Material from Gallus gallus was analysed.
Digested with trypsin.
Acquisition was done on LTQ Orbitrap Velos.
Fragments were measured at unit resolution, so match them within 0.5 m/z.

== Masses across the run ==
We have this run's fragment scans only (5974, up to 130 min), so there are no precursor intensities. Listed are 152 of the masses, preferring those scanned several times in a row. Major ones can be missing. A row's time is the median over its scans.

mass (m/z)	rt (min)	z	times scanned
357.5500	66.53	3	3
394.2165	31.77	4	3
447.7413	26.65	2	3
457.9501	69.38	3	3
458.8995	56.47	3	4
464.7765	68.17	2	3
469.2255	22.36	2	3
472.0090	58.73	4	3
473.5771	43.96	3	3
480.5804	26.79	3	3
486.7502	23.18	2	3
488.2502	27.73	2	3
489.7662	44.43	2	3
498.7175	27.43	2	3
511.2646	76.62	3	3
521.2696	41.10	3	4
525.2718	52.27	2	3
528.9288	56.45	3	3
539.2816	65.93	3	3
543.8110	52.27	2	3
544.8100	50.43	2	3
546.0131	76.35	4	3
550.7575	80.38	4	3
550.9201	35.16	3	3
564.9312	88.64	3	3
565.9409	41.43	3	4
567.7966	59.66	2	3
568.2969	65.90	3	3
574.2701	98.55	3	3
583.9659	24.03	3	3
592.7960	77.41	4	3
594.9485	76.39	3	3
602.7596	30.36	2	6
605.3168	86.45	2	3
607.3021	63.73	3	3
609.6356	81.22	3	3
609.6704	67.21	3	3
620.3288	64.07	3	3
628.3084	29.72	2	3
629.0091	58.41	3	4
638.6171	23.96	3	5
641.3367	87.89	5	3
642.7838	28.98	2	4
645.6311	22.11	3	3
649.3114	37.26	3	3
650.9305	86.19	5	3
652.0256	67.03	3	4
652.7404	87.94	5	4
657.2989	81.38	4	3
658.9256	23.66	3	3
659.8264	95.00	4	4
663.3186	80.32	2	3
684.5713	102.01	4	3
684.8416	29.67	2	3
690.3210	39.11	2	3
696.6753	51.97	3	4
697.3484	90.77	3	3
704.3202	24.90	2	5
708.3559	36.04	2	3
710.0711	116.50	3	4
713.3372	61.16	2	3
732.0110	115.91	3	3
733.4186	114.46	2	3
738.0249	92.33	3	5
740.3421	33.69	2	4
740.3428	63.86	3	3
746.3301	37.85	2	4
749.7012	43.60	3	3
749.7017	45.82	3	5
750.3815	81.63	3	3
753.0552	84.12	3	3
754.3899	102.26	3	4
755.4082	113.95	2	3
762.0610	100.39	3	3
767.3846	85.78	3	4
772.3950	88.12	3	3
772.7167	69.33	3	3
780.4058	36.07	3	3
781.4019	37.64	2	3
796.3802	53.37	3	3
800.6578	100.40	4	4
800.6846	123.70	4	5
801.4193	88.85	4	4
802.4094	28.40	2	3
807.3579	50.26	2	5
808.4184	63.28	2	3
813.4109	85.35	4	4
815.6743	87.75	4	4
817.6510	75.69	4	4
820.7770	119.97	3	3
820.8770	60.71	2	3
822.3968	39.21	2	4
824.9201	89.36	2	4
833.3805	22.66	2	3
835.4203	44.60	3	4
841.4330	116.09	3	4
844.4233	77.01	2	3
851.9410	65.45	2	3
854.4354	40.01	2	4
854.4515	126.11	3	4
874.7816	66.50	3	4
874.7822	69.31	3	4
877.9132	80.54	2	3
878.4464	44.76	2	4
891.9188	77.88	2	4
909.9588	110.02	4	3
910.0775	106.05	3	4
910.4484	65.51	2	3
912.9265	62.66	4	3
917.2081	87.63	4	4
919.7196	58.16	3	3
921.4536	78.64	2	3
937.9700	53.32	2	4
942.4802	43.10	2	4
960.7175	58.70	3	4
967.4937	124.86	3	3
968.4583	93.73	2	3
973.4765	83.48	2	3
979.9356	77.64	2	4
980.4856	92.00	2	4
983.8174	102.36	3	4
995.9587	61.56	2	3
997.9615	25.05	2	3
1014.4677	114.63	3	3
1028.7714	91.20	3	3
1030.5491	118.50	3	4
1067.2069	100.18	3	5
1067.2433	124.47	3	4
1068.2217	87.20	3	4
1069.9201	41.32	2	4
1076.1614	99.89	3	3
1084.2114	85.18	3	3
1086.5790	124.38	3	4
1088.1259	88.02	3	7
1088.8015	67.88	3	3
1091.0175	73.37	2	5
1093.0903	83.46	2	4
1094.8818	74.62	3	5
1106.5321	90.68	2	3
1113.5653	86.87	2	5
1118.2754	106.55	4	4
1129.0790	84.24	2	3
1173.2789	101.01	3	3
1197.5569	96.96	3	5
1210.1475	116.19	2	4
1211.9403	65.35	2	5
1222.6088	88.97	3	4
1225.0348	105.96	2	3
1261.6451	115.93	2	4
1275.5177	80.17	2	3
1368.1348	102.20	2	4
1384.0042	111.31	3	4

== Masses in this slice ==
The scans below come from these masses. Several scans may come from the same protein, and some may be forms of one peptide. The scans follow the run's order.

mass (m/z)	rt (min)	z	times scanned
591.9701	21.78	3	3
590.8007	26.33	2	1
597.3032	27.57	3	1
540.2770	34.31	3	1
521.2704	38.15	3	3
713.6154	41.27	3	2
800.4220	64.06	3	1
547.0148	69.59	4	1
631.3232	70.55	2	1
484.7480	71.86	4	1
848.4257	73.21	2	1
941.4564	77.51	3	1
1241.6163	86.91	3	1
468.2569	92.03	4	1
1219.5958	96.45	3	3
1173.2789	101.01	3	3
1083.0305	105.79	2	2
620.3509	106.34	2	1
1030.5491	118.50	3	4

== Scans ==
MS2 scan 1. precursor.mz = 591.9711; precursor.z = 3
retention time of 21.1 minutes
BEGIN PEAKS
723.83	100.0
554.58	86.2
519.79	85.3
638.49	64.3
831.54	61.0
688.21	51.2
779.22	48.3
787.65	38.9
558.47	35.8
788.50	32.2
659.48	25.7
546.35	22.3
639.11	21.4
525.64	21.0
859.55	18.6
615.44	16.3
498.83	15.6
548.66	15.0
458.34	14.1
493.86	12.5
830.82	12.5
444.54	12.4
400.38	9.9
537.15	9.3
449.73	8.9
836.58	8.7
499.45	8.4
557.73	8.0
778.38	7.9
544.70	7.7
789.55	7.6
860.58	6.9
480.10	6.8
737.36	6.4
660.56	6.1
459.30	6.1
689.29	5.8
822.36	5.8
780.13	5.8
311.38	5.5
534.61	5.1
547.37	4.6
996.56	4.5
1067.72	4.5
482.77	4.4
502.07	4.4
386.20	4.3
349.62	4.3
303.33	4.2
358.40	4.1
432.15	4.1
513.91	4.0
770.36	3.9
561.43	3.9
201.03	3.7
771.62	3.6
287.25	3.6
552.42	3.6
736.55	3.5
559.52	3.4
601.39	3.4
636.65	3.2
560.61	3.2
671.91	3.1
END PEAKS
Candidate: ISQAVHAAHAEINEAGR (99%)
Protein: Ovalbumin (SERPINB14, P01012)
Annotation:
723.83 y14^2
554.58 y16^3
638.49 y12^2
688.21 y13^2
787.65 y15^2
558.47 b11^2
788.50 y7
659.48 y6
546.35 y5
525.64 y15^3 or y10-H2O^2
859.55 y8
498.83 y9^2
458.34 b9^2
493.86 b10^2
830.82 y16^2
400.38 b4
449.73 b9-H2O^2 or b9-NH3^2
499.45 b5
789.55 y7 iso1
860.58 y8 iso1
660.56 y6 iso1
534.61 y10^2
547.37 y5 iso1
996.56 y9
1067.72 y10
303.33 y3
736.55 b14^2
671.91 b13^2

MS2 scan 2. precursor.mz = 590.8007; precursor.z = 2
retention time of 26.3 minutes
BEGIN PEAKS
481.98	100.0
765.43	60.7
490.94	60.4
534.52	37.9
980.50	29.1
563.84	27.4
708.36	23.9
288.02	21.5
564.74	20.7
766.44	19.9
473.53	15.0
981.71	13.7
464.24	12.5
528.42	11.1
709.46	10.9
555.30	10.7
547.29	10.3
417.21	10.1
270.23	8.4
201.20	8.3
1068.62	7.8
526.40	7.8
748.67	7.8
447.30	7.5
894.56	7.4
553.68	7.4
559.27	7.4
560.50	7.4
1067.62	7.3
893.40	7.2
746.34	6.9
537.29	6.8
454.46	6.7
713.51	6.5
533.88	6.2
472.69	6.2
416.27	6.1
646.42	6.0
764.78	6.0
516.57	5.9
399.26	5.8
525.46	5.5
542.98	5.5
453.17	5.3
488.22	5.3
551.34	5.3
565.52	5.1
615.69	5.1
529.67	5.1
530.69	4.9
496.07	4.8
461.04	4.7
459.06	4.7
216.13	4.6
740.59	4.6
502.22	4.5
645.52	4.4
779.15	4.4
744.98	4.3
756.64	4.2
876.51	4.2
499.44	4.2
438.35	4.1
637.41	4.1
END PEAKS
Candidate: ISSQGQYELR (99%)
Protein: Tenascin (TNC, P10039)
Annotation:
481.98 y8-H2O^2
765.43 y6
490.94 y8^2
534.52 y9^2
980.50 y8
708.36 y5
288.02 b3 or y2
766.44 y6 iso1
709.46 y5 iso1
417.21 y3
270.23 b3-H2O or y2-H2O
201.20 b2
1067.62 y9
746.34 b7-H2O
416.27 b4

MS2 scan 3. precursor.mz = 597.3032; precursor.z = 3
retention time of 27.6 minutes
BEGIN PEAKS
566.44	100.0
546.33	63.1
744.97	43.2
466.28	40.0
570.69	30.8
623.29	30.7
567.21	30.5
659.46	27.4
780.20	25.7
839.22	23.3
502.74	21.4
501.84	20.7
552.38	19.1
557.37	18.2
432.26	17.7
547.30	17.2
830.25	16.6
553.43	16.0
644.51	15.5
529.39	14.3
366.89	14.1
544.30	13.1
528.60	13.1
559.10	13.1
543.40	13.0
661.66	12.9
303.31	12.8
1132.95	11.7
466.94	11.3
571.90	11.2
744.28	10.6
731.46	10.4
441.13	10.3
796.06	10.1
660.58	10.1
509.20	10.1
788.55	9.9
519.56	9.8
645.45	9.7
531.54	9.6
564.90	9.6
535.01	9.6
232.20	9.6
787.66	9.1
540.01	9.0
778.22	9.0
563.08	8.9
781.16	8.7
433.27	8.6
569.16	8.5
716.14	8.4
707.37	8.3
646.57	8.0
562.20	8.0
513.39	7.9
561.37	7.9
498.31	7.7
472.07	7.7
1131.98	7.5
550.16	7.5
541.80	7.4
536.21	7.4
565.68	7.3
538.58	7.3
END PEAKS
Relative to scan 1, this peptide measures about 16.00 Da heavier. Recurring here: that scan's y3, y5, y6 and y7. Moved by the same mass, divided by the ion's charge: that scan's b9^2 to 466.28, b10^2 to 501.84, b11^2 to 566.44, b14^2 to 744.28, y14^2 to 731.46.
Candidate: ISQAVHAAH[Oxidation]AEINEAGR (75%) / ISQAVH[Oxidation]AAHAEINEAGR (10%)
Too few site-determining ions to place the modification firmly.
Protein: Ovalbumin (SERPINB14, P01012)
Annotation for the leading candidate:
566.44 b11^2
546.33 y5
466.28 b9^2
623.29 b12^2
659.46 y6
780.20 b15^2
839.22 y16^2
501.84 b10^2
557.37 b11-H2O^2
432.26 y4
547.30 y5 iso1
303.31 y3
744.28 b14^2
731.46 y14^2
660.58 y6 iso1
788.55 y7
232.20 y2
707.37 b7

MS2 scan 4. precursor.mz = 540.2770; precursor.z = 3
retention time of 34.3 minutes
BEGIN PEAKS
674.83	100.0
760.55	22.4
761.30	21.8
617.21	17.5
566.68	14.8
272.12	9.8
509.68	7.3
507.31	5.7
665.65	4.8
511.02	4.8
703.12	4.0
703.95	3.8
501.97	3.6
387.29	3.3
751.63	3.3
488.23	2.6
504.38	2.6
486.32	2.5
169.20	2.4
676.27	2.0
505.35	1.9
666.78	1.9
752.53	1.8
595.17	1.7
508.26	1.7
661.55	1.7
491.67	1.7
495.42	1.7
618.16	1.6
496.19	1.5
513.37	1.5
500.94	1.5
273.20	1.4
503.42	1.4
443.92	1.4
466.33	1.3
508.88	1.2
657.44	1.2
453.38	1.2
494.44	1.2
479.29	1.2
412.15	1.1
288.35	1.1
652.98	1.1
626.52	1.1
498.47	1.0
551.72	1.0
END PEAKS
Candidate: VD[Carbamidomethyl]DTSSAFITPRPR (50%) / VDD[Carbamidomethyl]TSSAFITPRPR (20%) / [Carbamidomethyl]-VDDTSSAFITPRPR (5%)
Too few site-determining ions to place the modification firmly.
Protein: Zona pellucida sperm-binding protein 3 (ZP3, P79762), if the peptide is right
Annotation for the leading candidate:
674.83 y12^2 or b12^2
760.55 y13^2
617.21 y11^2
566.68 y10^2
272.12 y2 or b2
387.29 b3
488.23 b4

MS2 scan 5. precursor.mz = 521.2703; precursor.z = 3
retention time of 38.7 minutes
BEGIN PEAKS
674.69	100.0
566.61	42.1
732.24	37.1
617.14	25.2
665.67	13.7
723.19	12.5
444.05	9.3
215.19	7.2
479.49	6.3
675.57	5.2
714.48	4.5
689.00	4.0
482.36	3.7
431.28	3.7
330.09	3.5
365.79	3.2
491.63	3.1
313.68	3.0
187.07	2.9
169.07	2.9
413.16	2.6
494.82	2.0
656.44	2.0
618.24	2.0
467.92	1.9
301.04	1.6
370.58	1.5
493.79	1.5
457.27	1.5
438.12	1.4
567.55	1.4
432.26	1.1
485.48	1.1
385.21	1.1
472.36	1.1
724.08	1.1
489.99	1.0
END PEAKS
Candidate: VDDTSSAFITPRPR (99%)
Protein: Zona pellucida sperm-binding protein 3 (ZP3, P79762)
Annotation:
674.69 y12^2
566.61 y10^2
732.24 y13^2
617.14 y11^2
665.67 y12-H2O^2
723.19 y13-H2O^2
444.05 y7^2
215.19 b2
479.49 y8^2
431.28 b4
187.07 a2
413.16 b4-H2O
432.26 b4 iso1

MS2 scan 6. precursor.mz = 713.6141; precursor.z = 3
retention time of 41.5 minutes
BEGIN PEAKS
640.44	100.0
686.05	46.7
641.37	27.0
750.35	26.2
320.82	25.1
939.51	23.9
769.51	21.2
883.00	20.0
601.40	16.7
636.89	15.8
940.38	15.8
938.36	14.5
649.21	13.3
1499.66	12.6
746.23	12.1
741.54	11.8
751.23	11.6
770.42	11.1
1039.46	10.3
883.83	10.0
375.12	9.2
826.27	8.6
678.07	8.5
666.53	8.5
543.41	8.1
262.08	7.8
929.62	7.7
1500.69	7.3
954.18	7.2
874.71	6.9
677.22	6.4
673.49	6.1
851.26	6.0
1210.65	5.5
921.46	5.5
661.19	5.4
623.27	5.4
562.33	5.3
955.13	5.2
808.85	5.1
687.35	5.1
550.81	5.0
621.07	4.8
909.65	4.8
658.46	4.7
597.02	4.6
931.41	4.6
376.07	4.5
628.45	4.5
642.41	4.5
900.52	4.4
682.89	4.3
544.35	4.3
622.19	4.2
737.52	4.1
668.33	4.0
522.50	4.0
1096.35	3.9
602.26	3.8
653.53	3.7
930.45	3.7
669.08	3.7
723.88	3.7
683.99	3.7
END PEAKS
Candidate: DVC[Carbamidomethyl]NC[Carbamidomethyl]C[Carbamidomethyl]ETGNC[Carbamidomethyl]EPPALSR (99%)
Protein: Zona pellucida sperm-binding protein 3 (ZP3, P79762)
Annotation:
640.44 y6
686.05 b11^2
641.37 y6 iso1
750.35 b12^2
320.82 y6^2
939.51 b16^2
769.51 y7
883.00 y15^2 or b15^2
601.40 y11^2
938.36 b7
649.21 b5
1499.66 b12
746.23 y13^2
741.54 b12-H2O^2
770.42 y7 iso1
1039.46 b8
375.12 b3 or y3
826.27 y14^2
543.41 y5
262.08 y2
929.62 y8
1500.69 b12 iso1
1210.65 b10
550.81 y10^2
522.50 y9^2
1096.35 b9

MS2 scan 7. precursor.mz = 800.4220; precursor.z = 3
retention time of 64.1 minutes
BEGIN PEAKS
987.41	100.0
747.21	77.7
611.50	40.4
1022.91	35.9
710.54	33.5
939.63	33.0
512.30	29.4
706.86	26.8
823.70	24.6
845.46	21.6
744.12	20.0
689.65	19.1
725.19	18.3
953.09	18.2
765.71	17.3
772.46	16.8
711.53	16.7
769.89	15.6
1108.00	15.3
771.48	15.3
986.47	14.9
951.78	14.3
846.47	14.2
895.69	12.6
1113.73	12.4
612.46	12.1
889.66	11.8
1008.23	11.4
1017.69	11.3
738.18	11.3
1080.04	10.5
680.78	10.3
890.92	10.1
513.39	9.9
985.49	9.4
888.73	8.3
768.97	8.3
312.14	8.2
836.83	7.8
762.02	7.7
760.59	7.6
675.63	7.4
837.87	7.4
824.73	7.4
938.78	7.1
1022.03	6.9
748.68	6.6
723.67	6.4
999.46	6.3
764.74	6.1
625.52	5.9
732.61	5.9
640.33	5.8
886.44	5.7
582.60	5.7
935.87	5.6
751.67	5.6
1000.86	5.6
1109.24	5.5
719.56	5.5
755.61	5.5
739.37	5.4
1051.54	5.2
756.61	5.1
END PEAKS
Candidate: AVAGSHPVAVQCQEAQLVVTVHR (99%)
Protein: Zona pellucida sperm-binding protein 3 (ZP3, P79762)
Annotation:
747.21 y13-H2O^2
611.50 y5
1022.91 y9
710.54 y6
512.30 y4
823.70 y7
845.46 b17^2
744.12 y21^3
689.65 b14^2
725.19 b15^2
772.46 b9-H2O
711.53 y6 iso1
951.78 y8
612.46 y5 iso1
889.66 b10
1017.69 b11
1080.04 y20^2
890.92 y16^2
513.39 y4 iso1
312.14 y2
824.73 y7 iso1
719.56 b8

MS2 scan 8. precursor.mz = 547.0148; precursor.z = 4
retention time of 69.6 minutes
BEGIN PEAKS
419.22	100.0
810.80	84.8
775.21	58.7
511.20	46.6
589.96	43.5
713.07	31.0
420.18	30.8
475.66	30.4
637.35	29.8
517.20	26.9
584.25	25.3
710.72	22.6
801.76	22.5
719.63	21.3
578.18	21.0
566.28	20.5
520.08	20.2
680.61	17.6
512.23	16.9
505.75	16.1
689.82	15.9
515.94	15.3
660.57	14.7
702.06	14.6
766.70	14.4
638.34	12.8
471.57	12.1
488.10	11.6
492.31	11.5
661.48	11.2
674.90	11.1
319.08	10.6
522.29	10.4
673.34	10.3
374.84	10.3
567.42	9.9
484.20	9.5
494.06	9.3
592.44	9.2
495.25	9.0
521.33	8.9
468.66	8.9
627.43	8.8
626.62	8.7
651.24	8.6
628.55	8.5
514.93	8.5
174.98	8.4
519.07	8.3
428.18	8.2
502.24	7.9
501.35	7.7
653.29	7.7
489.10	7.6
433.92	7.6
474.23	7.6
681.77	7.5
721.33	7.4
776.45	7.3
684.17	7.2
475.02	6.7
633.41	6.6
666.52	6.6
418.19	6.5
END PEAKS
Candidate: GLWEKAFKDEDTQAM[Oxidation]PFR (90%)
Protein: Ovalbumin (SERPINB14, P01012)
Annotation:
419.22 y3
810.80 b14^2
775.21 b13^2
589.96 b15^3
420.18 y3 iso1
637.35 y5
566.28 y4
660.57 b11^2
638.34 y5 iso1
567.42 y4 iso1
174.98 y1
433.92 y7^2

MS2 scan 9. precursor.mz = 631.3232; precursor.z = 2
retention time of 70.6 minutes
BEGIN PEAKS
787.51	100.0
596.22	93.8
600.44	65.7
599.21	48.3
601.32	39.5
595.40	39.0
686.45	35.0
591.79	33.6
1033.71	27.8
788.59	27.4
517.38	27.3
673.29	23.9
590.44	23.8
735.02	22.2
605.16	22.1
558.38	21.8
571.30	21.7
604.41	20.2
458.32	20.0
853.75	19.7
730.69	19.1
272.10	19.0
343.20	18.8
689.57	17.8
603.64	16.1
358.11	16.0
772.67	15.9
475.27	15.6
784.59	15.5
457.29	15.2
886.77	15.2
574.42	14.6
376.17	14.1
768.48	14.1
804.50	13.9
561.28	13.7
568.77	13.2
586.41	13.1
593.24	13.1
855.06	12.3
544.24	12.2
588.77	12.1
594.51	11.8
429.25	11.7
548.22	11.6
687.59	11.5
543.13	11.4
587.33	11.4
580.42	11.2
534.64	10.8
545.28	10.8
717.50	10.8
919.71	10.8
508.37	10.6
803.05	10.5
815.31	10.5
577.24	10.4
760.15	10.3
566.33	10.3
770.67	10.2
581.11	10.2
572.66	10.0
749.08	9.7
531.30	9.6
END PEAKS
Candidate: EVFVTDLDAPR (99%)
Protein: Tenascin (TNC, P10039)
Annotation:
787.51 y7
686.45 y6
1033.71 y9
788.59 y7 iso1
517.38 y9^2
558.38 b5-H2O
571.30 y5
458.32 y4
272.10 y2
343.20 y3
358.11 b3-H2O
475.27 b4
457.29 b4-H2O
376.17 b3
804.50 b7
687.59 y6 iso1
919.71 b8

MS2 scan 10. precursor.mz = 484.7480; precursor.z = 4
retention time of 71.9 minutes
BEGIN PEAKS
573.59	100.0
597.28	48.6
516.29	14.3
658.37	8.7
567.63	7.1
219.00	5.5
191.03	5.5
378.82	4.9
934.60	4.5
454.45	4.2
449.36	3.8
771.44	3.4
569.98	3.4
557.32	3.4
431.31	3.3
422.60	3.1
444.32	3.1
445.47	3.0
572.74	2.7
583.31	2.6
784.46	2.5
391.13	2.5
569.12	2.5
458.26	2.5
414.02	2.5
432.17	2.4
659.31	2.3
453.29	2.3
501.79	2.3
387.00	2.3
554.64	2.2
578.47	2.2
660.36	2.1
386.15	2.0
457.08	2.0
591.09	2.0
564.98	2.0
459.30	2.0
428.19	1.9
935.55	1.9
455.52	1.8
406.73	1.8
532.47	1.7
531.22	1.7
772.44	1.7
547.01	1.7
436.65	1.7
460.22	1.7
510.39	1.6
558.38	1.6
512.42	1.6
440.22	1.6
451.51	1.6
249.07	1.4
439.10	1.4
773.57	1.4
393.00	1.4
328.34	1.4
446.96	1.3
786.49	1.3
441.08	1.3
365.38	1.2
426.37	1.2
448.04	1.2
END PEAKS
Candidate: FAGDDRNLIYITC[Carbamidomethyl]HLK (99%)
Protein: Zona pellucida sperm-binding protein 3 (ZP3, P79762) (or a close relative)
Annotation:
573.59 y14^3
597.28 y15^3 or b15^3
516.29 y12^3
658.37 y5
934.60 y7
771.44 y6
557.32 y4
583.31 b10^2
391.13 b4
659.31 y5 iso1
501.79 b9^2
935.55 y7 iso1
772.44 y6 iso1
558.38 y4 iso1

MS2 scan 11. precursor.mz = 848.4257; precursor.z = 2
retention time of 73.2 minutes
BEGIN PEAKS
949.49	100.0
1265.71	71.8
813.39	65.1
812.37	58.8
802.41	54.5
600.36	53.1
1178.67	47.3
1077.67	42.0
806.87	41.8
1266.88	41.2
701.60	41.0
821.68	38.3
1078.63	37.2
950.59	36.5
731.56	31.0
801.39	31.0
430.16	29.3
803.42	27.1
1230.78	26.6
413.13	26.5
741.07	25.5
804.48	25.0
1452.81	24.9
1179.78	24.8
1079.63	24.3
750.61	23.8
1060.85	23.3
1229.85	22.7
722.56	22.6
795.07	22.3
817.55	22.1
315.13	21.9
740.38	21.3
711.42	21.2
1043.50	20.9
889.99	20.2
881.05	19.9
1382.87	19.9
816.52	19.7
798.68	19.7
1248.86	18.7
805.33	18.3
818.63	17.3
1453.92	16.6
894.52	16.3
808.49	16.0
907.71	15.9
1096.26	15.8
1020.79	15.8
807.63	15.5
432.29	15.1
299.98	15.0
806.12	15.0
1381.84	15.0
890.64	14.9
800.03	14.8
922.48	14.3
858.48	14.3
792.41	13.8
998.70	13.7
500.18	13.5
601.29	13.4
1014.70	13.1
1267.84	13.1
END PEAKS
Candidate: SETLSTQFTTGLDAPK (99%)
Protein: Tenascin (TNC, P10039)
Annotation:
949.49 y9
1265.71 y12
802.41 y8
600.36 y6
1178.67 y11
1077.67 y10
1266.88 y12 iso1
701.60 y7
950.59 y9 iso1
430.16 y4
803.42 y8 iso1
413.13 b4-H2O or y4-NH3
1452.81 b14
1179.78 y11 iso1
315.13 y3
740.38 y14^2
1453.92 b14 iso1
894.52 b8
1381.84 b13
500.18 b5-H2O

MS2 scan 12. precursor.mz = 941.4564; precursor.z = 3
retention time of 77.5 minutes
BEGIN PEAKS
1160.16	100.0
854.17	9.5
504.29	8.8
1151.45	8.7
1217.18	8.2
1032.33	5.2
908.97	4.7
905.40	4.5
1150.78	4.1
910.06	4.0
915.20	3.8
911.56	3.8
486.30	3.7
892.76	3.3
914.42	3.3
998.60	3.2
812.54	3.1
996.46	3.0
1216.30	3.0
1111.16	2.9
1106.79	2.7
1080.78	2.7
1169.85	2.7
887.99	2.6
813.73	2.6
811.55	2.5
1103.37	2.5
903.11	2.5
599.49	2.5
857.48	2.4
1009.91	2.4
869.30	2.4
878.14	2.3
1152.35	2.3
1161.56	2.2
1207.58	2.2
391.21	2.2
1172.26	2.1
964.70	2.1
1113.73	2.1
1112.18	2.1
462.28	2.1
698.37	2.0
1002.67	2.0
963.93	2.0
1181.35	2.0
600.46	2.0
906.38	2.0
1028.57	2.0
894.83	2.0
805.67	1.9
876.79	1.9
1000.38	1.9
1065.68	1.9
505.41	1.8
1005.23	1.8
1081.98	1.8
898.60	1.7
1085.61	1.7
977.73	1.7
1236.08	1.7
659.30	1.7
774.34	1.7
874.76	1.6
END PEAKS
Candidate: FDKLPGFGDSIEAQC[Carbamidomethyl]GTSVDVHSSLR (70%) / FDKLPGFGDSIEAQC[Carbamidomethyl]GTSVNVHSSLR picked at isotope +1 (20%)
Another sequence also explains some of the peaks.
Protein: Ovalbumin (SERPINB14, P01012) (or a close relative), if the peptide is right
Annotation for the leading candidate:
1160.16 y22^2
854.17 y24^3
504.29 b4
1151.45 y22-H2O^2 or y22-NH3^2
486.30 b4-H2O
599.49 y5
391.21 b3
462.28 y4
698.37 y6
505.41 b4 iso1

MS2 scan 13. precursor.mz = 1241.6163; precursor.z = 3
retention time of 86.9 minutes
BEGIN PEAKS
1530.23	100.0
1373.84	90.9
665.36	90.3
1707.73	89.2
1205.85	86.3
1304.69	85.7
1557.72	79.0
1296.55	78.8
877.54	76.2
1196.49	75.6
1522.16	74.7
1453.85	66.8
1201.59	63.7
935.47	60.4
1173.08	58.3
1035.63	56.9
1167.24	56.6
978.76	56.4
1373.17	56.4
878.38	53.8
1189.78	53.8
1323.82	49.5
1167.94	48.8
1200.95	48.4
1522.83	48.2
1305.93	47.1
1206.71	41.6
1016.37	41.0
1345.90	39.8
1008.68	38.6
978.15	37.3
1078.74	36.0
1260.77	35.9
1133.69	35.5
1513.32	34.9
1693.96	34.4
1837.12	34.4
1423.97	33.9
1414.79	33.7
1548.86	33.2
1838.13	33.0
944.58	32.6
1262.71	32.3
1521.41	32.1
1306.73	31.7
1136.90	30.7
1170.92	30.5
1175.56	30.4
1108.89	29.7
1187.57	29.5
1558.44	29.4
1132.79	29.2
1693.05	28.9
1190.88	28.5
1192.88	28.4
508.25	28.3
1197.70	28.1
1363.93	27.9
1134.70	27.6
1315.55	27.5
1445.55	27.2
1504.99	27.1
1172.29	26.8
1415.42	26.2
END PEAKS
Candidate: none found

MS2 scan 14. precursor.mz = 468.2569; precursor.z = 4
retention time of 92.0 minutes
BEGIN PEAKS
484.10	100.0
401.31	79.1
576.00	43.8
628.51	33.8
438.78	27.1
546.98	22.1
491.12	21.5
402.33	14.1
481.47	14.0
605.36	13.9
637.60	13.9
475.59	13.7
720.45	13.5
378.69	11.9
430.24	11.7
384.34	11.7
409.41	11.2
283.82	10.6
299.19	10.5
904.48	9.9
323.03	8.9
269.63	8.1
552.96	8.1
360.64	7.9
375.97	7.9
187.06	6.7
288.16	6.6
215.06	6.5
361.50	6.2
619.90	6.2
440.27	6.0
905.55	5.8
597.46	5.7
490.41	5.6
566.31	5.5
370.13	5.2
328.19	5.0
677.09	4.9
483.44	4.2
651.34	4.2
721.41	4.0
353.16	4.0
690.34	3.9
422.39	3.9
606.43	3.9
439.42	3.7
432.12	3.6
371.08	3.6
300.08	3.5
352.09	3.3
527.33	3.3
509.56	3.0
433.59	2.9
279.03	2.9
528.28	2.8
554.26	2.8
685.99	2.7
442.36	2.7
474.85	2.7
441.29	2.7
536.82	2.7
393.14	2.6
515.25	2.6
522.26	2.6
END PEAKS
Candidate: TLINYDPSPASNPVIIR (99%)
Protein: Zona pellucida sperm-binding protein 3 (ZP3, P79762)
Annotation:
484.10 y9^2
401.31 y3
576.00 y11^2
628.51 b12-H2O^2
402.33 y3 iso1
605.36 b5
637.60 b12^2
720.45 b6
384.34 y3-NH3
409.41 b7^2
299.19 y5^2
904.48 b8
288.16 y2
215.06 b2
905.55 b8 iso1
597.46 y5
328.19 b3
721.41 b6 iso1
606.43 b5 iso1
527.33 y10^2
442.36 b4

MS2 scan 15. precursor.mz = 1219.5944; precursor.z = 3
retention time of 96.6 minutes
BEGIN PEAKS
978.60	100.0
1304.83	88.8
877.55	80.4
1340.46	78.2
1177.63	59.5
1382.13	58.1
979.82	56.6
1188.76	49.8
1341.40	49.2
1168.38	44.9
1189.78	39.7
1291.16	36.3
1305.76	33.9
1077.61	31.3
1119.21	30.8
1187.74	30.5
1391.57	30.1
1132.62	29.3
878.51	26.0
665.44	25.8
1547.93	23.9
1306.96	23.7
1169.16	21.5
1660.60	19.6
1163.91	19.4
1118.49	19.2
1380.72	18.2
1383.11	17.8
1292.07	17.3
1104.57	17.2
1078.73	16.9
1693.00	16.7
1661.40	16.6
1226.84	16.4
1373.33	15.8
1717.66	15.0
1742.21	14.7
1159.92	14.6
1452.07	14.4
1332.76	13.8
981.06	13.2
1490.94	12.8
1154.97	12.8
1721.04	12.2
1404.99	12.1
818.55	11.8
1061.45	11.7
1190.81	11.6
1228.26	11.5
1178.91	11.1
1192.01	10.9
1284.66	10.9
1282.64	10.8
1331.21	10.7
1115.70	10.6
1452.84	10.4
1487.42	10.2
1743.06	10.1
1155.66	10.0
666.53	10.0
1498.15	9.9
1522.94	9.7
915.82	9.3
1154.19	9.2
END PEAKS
Candidate: HSSLNAAHNTVTFAAGLHEC[Trioxidation]GSVVQVTPDTLIYR (85%)
Protein: Zona pellucida sperm-binding protein 3 (ZP3, P79762)
Annotation:
978.60 y8
1304.83 y11
877.55 y7
1340.46 b26^2
1305.76 y11 iso1
1077.61 y9
1187.74 y10-H2O
1132.62 b11
878.51 y7 iso1
665.44 y5
1547.93 y14
1660.60 b32^2
1380.72 b13
1104.57 a11
1078.73 y9 iso1
1693.00 b17
1226.84 b24^2
1742.21 b33^2
1490.94 y13
1331.21 b26-H2O^2
666.53 y5 iso1
1522.94 b15
915.82 b18^2

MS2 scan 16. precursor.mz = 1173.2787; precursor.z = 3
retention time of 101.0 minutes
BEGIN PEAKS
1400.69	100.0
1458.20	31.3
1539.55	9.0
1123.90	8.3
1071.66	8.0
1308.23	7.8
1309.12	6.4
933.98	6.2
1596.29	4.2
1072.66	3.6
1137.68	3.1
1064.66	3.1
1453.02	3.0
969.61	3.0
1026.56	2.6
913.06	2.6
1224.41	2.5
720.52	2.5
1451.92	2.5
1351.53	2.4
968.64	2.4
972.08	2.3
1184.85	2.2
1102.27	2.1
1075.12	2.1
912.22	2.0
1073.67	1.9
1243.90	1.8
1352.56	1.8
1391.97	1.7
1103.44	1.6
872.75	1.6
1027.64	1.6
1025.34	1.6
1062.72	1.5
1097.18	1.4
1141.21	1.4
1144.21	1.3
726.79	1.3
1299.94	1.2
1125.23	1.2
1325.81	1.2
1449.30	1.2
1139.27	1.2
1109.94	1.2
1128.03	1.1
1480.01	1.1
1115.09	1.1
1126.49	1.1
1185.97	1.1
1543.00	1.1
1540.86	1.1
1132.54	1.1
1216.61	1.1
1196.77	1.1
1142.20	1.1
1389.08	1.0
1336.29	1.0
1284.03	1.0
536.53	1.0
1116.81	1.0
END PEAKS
Candidate: TLINYDPSPASNPVIIRTNPAVIPIEC[Carbamidomethyl]HYPR (90%)
Protein: Zona pellucida sperm-binding protein 3 (ZP3, P79762)
Annotation:
1071.66 y8
933.98 y25^3
1596.29 y28^2
1064.66 y28^3
1026.56 y27^3
720.52 b6
1451.92 y12
1351.53 y24^2
972.08 y26^3
1184.85 y9
1102.27 y29^3
912.22 y15^2
1185.97 y9 iso1

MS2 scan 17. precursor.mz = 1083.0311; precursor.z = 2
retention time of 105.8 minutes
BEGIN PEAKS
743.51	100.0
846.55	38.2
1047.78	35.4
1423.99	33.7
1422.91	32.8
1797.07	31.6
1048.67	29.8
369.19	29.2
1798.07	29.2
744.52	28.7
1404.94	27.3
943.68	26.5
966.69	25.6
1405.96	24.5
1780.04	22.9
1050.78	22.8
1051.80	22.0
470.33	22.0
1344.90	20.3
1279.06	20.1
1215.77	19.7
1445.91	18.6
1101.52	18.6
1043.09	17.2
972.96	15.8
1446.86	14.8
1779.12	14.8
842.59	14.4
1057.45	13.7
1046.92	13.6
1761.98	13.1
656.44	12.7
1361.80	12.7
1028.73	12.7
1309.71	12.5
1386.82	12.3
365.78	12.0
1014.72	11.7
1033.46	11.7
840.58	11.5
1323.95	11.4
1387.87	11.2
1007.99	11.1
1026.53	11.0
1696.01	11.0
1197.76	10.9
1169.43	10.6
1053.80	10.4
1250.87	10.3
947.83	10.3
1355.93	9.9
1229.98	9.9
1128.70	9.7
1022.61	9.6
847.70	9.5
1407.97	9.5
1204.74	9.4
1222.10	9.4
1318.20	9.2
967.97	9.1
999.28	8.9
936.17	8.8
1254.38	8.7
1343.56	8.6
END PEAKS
Candidate: GISFSDITENSATVSWTPPR (99%)
Protein: Tenascin (TNC, P10039)
Annotation:
743.51 y6
1423.99 b14 iso1
1422.91 b14
1797.07 b17
369.19 y3
1798.07 b17 iso1
744.52 y6 iso1
1404.94 b14-H2O
943.68 y8
1405.96 b14-H2O iso1
1780.04 b17-NH3
470.33 y4
1344.90 y12
1215.77 y11
1445.91 y13
1101.52 y10
1446.86 y13 iso1
1779.12 b17-H2O
842.59 y7
656.44 y5
1014.72 y9
1323.95 b13
1696.01 b16
1197.76 y11-H2O
1204.74 b12-H2O

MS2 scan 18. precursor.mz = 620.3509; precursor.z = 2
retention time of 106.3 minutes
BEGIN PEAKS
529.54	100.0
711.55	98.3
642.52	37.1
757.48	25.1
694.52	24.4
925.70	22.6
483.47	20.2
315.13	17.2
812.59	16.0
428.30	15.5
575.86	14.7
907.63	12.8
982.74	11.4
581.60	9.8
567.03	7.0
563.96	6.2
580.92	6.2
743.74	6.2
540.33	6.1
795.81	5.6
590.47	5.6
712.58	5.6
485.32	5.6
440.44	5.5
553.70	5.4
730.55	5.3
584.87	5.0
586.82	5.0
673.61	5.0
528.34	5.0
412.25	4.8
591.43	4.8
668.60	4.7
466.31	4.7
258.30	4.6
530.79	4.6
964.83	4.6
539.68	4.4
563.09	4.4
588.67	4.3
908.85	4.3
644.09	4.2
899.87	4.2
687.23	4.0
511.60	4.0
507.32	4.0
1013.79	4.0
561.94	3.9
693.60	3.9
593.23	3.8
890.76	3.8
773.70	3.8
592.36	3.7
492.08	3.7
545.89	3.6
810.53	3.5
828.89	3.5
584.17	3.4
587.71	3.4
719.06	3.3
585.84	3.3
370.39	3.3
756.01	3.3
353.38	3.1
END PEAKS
Candidate: LINAADLTLGPAA (99%)
Protein: Zona pellucida sperm-binding protein 3 (ZP3, P79762)
Annotation:
529.54 y6
711.55 b7
642.52 y7
757.48 y8
694.52 b7-NH3
925.70 b9
483.47 b5
315.13 y4
812.59 b8
428.30 y5
907.63 b9-H2O
982.74 b10
581.60 b6-NH3
712.58 b7 iso1
412.25 b4
466.31 b5-NH3
258.30 y3
1013.79 y11
693.60 b7-H2O
810.53 y9-H2O

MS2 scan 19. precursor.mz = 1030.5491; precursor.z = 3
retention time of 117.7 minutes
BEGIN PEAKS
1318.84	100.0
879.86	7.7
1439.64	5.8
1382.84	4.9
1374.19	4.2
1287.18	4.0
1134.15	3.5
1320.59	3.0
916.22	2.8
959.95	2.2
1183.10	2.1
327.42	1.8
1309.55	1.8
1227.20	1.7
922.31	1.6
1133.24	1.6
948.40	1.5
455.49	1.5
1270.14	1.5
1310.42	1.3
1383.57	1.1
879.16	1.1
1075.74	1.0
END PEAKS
Candidate: NVLQPSSVDSQTAM[Oxidation]VLVNAIVFKGLWEK (60%)
Protein: Ovalbumin (SERPINB14, P01012), if the peptide is right
Annotation:
1183.10 y21^2

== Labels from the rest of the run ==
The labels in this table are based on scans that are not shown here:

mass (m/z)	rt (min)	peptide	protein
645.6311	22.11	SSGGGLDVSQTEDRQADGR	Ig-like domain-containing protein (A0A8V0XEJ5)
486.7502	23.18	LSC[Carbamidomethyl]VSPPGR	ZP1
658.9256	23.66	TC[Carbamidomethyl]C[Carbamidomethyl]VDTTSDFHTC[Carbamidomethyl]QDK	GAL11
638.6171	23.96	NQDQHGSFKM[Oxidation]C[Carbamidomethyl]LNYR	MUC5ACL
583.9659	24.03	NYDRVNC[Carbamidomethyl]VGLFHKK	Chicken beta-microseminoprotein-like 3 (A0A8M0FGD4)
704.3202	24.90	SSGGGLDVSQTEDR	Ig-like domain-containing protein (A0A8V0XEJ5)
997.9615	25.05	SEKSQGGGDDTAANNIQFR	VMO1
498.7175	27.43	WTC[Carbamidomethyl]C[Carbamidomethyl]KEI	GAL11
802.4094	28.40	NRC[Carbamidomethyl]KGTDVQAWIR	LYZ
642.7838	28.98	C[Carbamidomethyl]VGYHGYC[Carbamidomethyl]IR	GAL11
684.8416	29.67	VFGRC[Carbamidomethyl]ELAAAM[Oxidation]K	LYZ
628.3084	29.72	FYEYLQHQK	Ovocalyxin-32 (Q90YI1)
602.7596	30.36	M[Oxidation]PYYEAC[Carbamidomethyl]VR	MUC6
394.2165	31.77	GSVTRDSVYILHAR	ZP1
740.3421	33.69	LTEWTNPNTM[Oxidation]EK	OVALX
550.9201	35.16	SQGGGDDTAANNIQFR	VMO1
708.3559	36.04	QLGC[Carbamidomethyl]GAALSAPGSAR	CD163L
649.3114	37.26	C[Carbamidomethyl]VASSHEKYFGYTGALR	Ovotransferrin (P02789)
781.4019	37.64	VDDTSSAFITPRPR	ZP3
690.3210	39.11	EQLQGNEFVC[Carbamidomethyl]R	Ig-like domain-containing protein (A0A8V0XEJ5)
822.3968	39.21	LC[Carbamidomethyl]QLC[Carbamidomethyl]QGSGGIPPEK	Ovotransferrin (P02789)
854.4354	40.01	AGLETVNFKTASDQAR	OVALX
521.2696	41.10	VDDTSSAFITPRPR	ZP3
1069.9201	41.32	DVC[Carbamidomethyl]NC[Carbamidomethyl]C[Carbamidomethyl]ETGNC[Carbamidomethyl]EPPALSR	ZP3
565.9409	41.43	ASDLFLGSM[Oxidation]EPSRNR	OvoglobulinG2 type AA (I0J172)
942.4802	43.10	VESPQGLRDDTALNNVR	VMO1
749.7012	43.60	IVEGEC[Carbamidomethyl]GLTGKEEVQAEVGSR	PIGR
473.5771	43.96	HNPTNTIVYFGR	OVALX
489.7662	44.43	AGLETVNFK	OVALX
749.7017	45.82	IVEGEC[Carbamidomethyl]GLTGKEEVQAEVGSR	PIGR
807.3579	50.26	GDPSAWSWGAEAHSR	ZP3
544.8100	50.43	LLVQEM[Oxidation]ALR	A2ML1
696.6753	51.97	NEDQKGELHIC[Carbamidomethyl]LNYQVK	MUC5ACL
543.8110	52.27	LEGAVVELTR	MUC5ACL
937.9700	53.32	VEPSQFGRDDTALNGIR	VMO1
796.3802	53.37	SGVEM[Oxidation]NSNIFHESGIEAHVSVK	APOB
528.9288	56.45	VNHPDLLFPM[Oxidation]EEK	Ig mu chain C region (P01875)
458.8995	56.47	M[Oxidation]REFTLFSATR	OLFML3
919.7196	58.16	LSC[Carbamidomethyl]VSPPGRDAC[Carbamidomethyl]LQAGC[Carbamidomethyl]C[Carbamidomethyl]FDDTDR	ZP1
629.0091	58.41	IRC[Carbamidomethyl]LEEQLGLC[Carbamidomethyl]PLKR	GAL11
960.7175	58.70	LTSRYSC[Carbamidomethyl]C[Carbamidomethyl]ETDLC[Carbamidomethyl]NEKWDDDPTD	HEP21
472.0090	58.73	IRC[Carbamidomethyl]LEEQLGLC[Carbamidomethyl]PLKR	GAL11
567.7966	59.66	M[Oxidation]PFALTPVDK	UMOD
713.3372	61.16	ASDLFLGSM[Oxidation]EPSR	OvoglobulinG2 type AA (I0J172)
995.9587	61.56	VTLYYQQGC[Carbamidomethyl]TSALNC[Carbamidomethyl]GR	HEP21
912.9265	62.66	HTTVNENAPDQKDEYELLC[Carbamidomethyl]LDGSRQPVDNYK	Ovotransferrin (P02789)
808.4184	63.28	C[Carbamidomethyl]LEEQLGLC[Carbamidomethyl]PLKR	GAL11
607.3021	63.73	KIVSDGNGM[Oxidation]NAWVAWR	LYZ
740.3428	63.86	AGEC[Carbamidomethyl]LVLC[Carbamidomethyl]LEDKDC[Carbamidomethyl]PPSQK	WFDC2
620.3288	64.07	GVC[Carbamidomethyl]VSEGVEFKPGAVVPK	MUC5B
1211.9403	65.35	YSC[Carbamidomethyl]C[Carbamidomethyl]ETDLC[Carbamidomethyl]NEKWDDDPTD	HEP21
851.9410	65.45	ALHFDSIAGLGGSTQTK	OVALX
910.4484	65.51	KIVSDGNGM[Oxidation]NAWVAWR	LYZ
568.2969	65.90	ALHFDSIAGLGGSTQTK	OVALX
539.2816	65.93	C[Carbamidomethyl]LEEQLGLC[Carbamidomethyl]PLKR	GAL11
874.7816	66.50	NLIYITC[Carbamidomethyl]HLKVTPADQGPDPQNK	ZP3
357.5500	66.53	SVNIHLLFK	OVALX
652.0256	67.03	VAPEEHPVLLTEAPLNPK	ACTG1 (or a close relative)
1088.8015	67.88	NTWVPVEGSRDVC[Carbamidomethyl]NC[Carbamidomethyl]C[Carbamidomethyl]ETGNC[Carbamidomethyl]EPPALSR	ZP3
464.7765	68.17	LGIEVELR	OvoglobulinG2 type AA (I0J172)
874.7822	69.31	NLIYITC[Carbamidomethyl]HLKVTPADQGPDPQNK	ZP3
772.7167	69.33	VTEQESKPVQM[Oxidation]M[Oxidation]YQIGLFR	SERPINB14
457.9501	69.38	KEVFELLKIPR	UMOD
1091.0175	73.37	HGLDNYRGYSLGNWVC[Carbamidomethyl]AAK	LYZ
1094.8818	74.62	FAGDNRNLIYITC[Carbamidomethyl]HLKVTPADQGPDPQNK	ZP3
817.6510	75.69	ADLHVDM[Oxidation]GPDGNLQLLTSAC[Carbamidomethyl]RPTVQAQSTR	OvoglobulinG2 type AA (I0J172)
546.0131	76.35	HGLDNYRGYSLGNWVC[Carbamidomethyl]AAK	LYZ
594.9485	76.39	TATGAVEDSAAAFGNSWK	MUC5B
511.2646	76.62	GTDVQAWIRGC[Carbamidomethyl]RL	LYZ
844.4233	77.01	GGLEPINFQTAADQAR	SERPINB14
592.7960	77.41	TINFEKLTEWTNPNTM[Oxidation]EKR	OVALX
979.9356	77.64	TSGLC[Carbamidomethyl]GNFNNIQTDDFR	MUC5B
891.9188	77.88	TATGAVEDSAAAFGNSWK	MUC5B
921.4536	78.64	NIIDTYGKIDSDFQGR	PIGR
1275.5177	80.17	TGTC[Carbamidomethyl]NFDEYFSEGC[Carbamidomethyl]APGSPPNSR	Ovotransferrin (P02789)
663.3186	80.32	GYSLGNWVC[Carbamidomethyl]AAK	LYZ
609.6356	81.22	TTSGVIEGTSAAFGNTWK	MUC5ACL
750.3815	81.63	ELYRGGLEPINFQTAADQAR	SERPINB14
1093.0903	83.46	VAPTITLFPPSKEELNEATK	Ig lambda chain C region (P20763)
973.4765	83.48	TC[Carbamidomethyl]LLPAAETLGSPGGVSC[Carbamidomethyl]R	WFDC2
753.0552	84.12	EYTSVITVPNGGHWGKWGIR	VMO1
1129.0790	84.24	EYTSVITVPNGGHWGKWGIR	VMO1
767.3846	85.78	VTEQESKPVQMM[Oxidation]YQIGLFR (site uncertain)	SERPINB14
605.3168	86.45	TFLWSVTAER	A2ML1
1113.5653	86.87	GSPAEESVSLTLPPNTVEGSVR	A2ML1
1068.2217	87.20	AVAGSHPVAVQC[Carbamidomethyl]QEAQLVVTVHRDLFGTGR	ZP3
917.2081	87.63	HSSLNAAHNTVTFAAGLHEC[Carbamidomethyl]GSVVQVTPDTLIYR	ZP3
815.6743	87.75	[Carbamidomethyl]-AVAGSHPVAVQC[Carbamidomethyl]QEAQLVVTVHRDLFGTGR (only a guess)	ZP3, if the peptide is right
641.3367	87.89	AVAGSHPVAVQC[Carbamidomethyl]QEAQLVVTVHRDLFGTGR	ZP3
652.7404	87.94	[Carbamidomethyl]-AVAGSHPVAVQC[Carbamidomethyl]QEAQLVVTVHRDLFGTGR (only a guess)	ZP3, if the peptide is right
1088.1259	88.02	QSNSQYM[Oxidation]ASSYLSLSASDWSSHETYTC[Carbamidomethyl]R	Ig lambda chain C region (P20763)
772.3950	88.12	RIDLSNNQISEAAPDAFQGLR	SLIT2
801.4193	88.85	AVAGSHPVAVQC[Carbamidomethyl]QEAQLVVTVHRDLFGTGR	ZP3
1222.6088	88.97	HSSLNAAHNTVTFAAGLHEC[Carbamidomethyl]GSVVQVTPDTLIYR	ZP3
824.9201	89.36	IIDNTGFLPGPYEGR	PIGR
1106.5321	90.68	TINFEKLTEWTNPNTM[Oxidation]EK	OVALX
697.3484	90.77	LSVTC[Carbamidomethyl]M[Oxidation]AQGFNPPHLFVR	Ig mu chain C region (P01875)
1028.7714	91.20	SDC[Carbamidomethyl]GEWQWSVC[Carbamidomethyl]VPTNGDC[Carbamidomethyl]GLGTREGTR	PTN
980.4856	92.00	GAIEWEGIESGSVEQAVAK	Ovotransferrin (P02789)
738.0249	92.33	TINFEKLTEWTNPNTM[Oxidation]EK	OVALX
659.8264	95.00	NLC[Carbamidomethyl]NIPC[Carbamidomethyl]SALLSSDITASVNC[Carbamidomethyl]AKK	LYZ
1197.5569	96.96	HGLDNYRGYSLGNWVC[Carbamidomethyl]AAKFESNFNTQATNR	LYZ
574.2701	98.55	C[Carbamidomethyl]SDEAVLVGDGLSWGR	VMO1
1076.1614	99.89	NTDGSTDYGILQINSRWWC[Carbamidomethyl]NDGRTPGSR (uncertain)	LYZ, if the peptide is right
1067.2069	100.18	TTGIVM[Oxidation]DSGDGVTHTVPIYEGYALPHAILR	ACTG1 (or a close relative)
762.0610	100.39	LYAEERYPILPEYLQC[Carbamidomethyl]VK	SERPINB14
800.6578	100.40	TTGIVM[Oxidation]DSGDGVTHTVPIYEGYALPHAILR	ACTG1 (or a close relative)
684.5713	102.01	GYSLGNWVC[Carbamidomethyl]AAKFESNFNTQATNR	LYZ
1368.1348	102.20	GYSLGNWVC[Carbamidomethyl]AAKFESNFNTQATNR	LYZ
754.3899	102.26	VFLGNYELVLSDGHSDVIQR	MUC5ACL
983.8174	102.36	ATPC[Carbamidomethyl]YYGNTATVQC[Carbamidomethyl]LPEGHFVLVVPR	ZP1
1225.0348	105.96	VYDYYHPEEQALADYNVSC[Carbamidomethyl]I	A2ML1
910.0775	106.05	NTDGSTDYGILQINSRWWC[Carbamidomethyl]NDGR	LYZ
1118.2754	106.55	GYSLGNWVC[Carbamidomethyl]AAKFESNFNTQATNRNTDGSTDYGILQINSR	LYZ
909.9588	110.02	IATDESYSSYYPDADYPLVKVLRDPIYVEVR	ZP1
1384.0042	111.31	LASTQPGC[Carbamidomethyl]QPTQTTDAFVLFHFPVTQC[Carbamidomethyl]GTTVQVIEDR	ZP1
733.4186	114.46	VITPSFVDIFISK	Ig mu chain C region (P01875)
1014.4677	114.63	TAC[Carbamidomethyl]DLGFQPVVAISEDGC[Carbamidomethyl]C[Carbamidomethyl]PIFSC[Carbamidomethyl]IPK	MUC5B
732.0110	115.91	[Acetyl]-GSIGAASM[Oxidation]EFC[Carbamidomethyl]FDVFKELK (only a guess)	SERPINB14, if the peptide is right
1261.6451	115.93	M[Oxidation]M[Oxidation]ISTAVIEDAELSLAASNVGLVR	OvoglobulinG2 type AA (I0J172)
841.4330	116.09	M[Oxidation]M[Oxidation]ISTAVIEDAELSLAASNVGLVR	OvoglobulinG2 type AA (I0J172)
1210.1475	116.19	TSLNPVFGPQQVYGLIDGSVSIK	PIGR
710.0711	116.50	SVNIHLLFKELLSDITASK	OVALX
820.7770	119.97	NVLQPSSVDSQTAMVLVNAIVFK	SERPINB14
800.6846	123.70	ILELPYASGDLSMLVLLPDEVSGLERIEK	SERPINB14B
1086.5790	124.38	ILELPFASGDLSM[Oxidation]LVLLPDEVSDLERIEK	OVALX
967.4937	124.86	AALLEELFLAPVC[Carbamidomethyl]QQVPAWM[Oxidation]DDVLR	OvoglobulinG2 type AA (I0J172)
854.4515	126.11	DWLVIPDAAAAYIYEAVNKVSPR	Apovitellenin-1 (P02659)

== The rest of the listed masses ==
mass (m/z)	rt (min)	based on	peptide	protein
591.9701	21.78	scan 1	ISQAVHAAHAEINEAGR	SERPINB14
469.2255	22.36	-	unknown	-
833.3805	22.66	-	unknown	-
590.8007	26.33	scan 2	ISSQGQYELR	TNC
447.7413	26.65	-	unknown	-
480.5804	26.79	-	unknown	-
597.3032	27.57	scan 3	ISQAVHAAH[Oxidation]AEINEAGR (site uncertain)	SERPINB14
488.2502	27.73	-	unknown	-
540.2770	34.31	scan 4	VD[Carbamidomethyl]DTSSAFITPRPR (only a guess)	ZP3, if the peptide is right
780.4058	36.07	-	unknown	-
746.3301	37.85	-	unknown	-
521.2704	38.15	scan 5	VDDTSSAFITPRPR	ZP3
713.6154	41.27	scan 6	DVC[Carbamidomethyl]NC[Carbamidomethyl]C[Carbamidomethyl]ETGNC[Carbamidomethyl]EPPALSR	ZP3
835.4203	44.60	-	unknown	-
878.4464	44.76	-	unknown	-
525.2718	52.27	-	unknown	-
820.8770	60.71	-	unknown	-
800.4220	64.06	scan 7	AVAGSHPVAVQCQEAQLVVTVHR	ZP3
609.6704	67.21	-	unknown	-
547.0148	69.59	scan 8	GLWEKAFKDEDTQAM[Oxidation]PFR	SERPINB14
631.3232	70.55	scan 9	EVFVTDLDAPR	TNC
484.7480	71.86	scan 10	FAGDDRNLIYITC[Carbamidomethyl]HLK	ZP3 (or a close relative)
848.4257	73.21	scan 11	SETLSTQFTTGLDAPK	TNC
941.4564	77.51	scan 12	FDKLPGFGDSIEAQC[Carbamidomethyl]GTSVDVHSSLR (uncertain)	SERPINB14 (or a close relative), if the peptide is right
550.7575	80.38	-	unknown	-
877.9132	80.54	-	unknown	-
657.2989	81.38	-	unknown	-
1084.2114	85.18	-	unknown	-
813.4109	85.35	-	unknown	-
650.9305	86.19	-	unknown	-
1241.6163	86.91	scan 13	unknown	-
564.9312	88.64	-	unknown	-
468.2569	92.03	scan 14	TLINYDPSPASNPVIIR	ZP3
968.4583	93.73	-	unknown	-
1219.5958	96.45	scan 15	HSSLNAAHNTVTFAAGLHEC[Trioxidation]GSVVQVTPDTLIYR	ZP3
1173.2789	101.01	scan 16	TLINYDPSPASNPVIIRTNPAVIPIEC[Carbamidomethyl]HYPR	ZP3
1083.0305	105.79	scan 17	GISFSDITENSATVSWTPPR	TNC
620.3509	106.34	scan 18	LINAADLTLGPAA	ZP3
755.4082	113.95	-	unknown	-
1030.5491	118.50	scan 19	NVLQPSSVDSQTAM[Oxidation]VLVNAIVFKGLWEK (uncertain)	SERPINB14, if the peptide is right
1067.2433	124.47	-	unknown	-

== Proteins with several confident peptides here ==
- Scans 1, 3 and 8: 2 peptides of Ovalbumin (SERPINB14, P01012). These scans cover residues 183-200 and 324-340 of its 386 residues. Scans 12 and 19 may belong here too.
- Scans 2, 9, 11 and 17: 4 peptides of Tenascin (TNC, P10039). These scans cover residues 858-868, 1322-1341, 1483-1498 and 1671-1680 of its 1808 residues.
- Scans 5, 6, 7, 10, 14, 15, 16 and 18: 8 peptides of Zona pellucida sperm-binding protein 3 (ZP3, P79762). These scans cover residues 47-69, 77-89, 92-156, 257-270, 283-298 and 330-347 of its 437 residues. 1 of the peptides could also come from a close relative. Scan 4 may belong here too.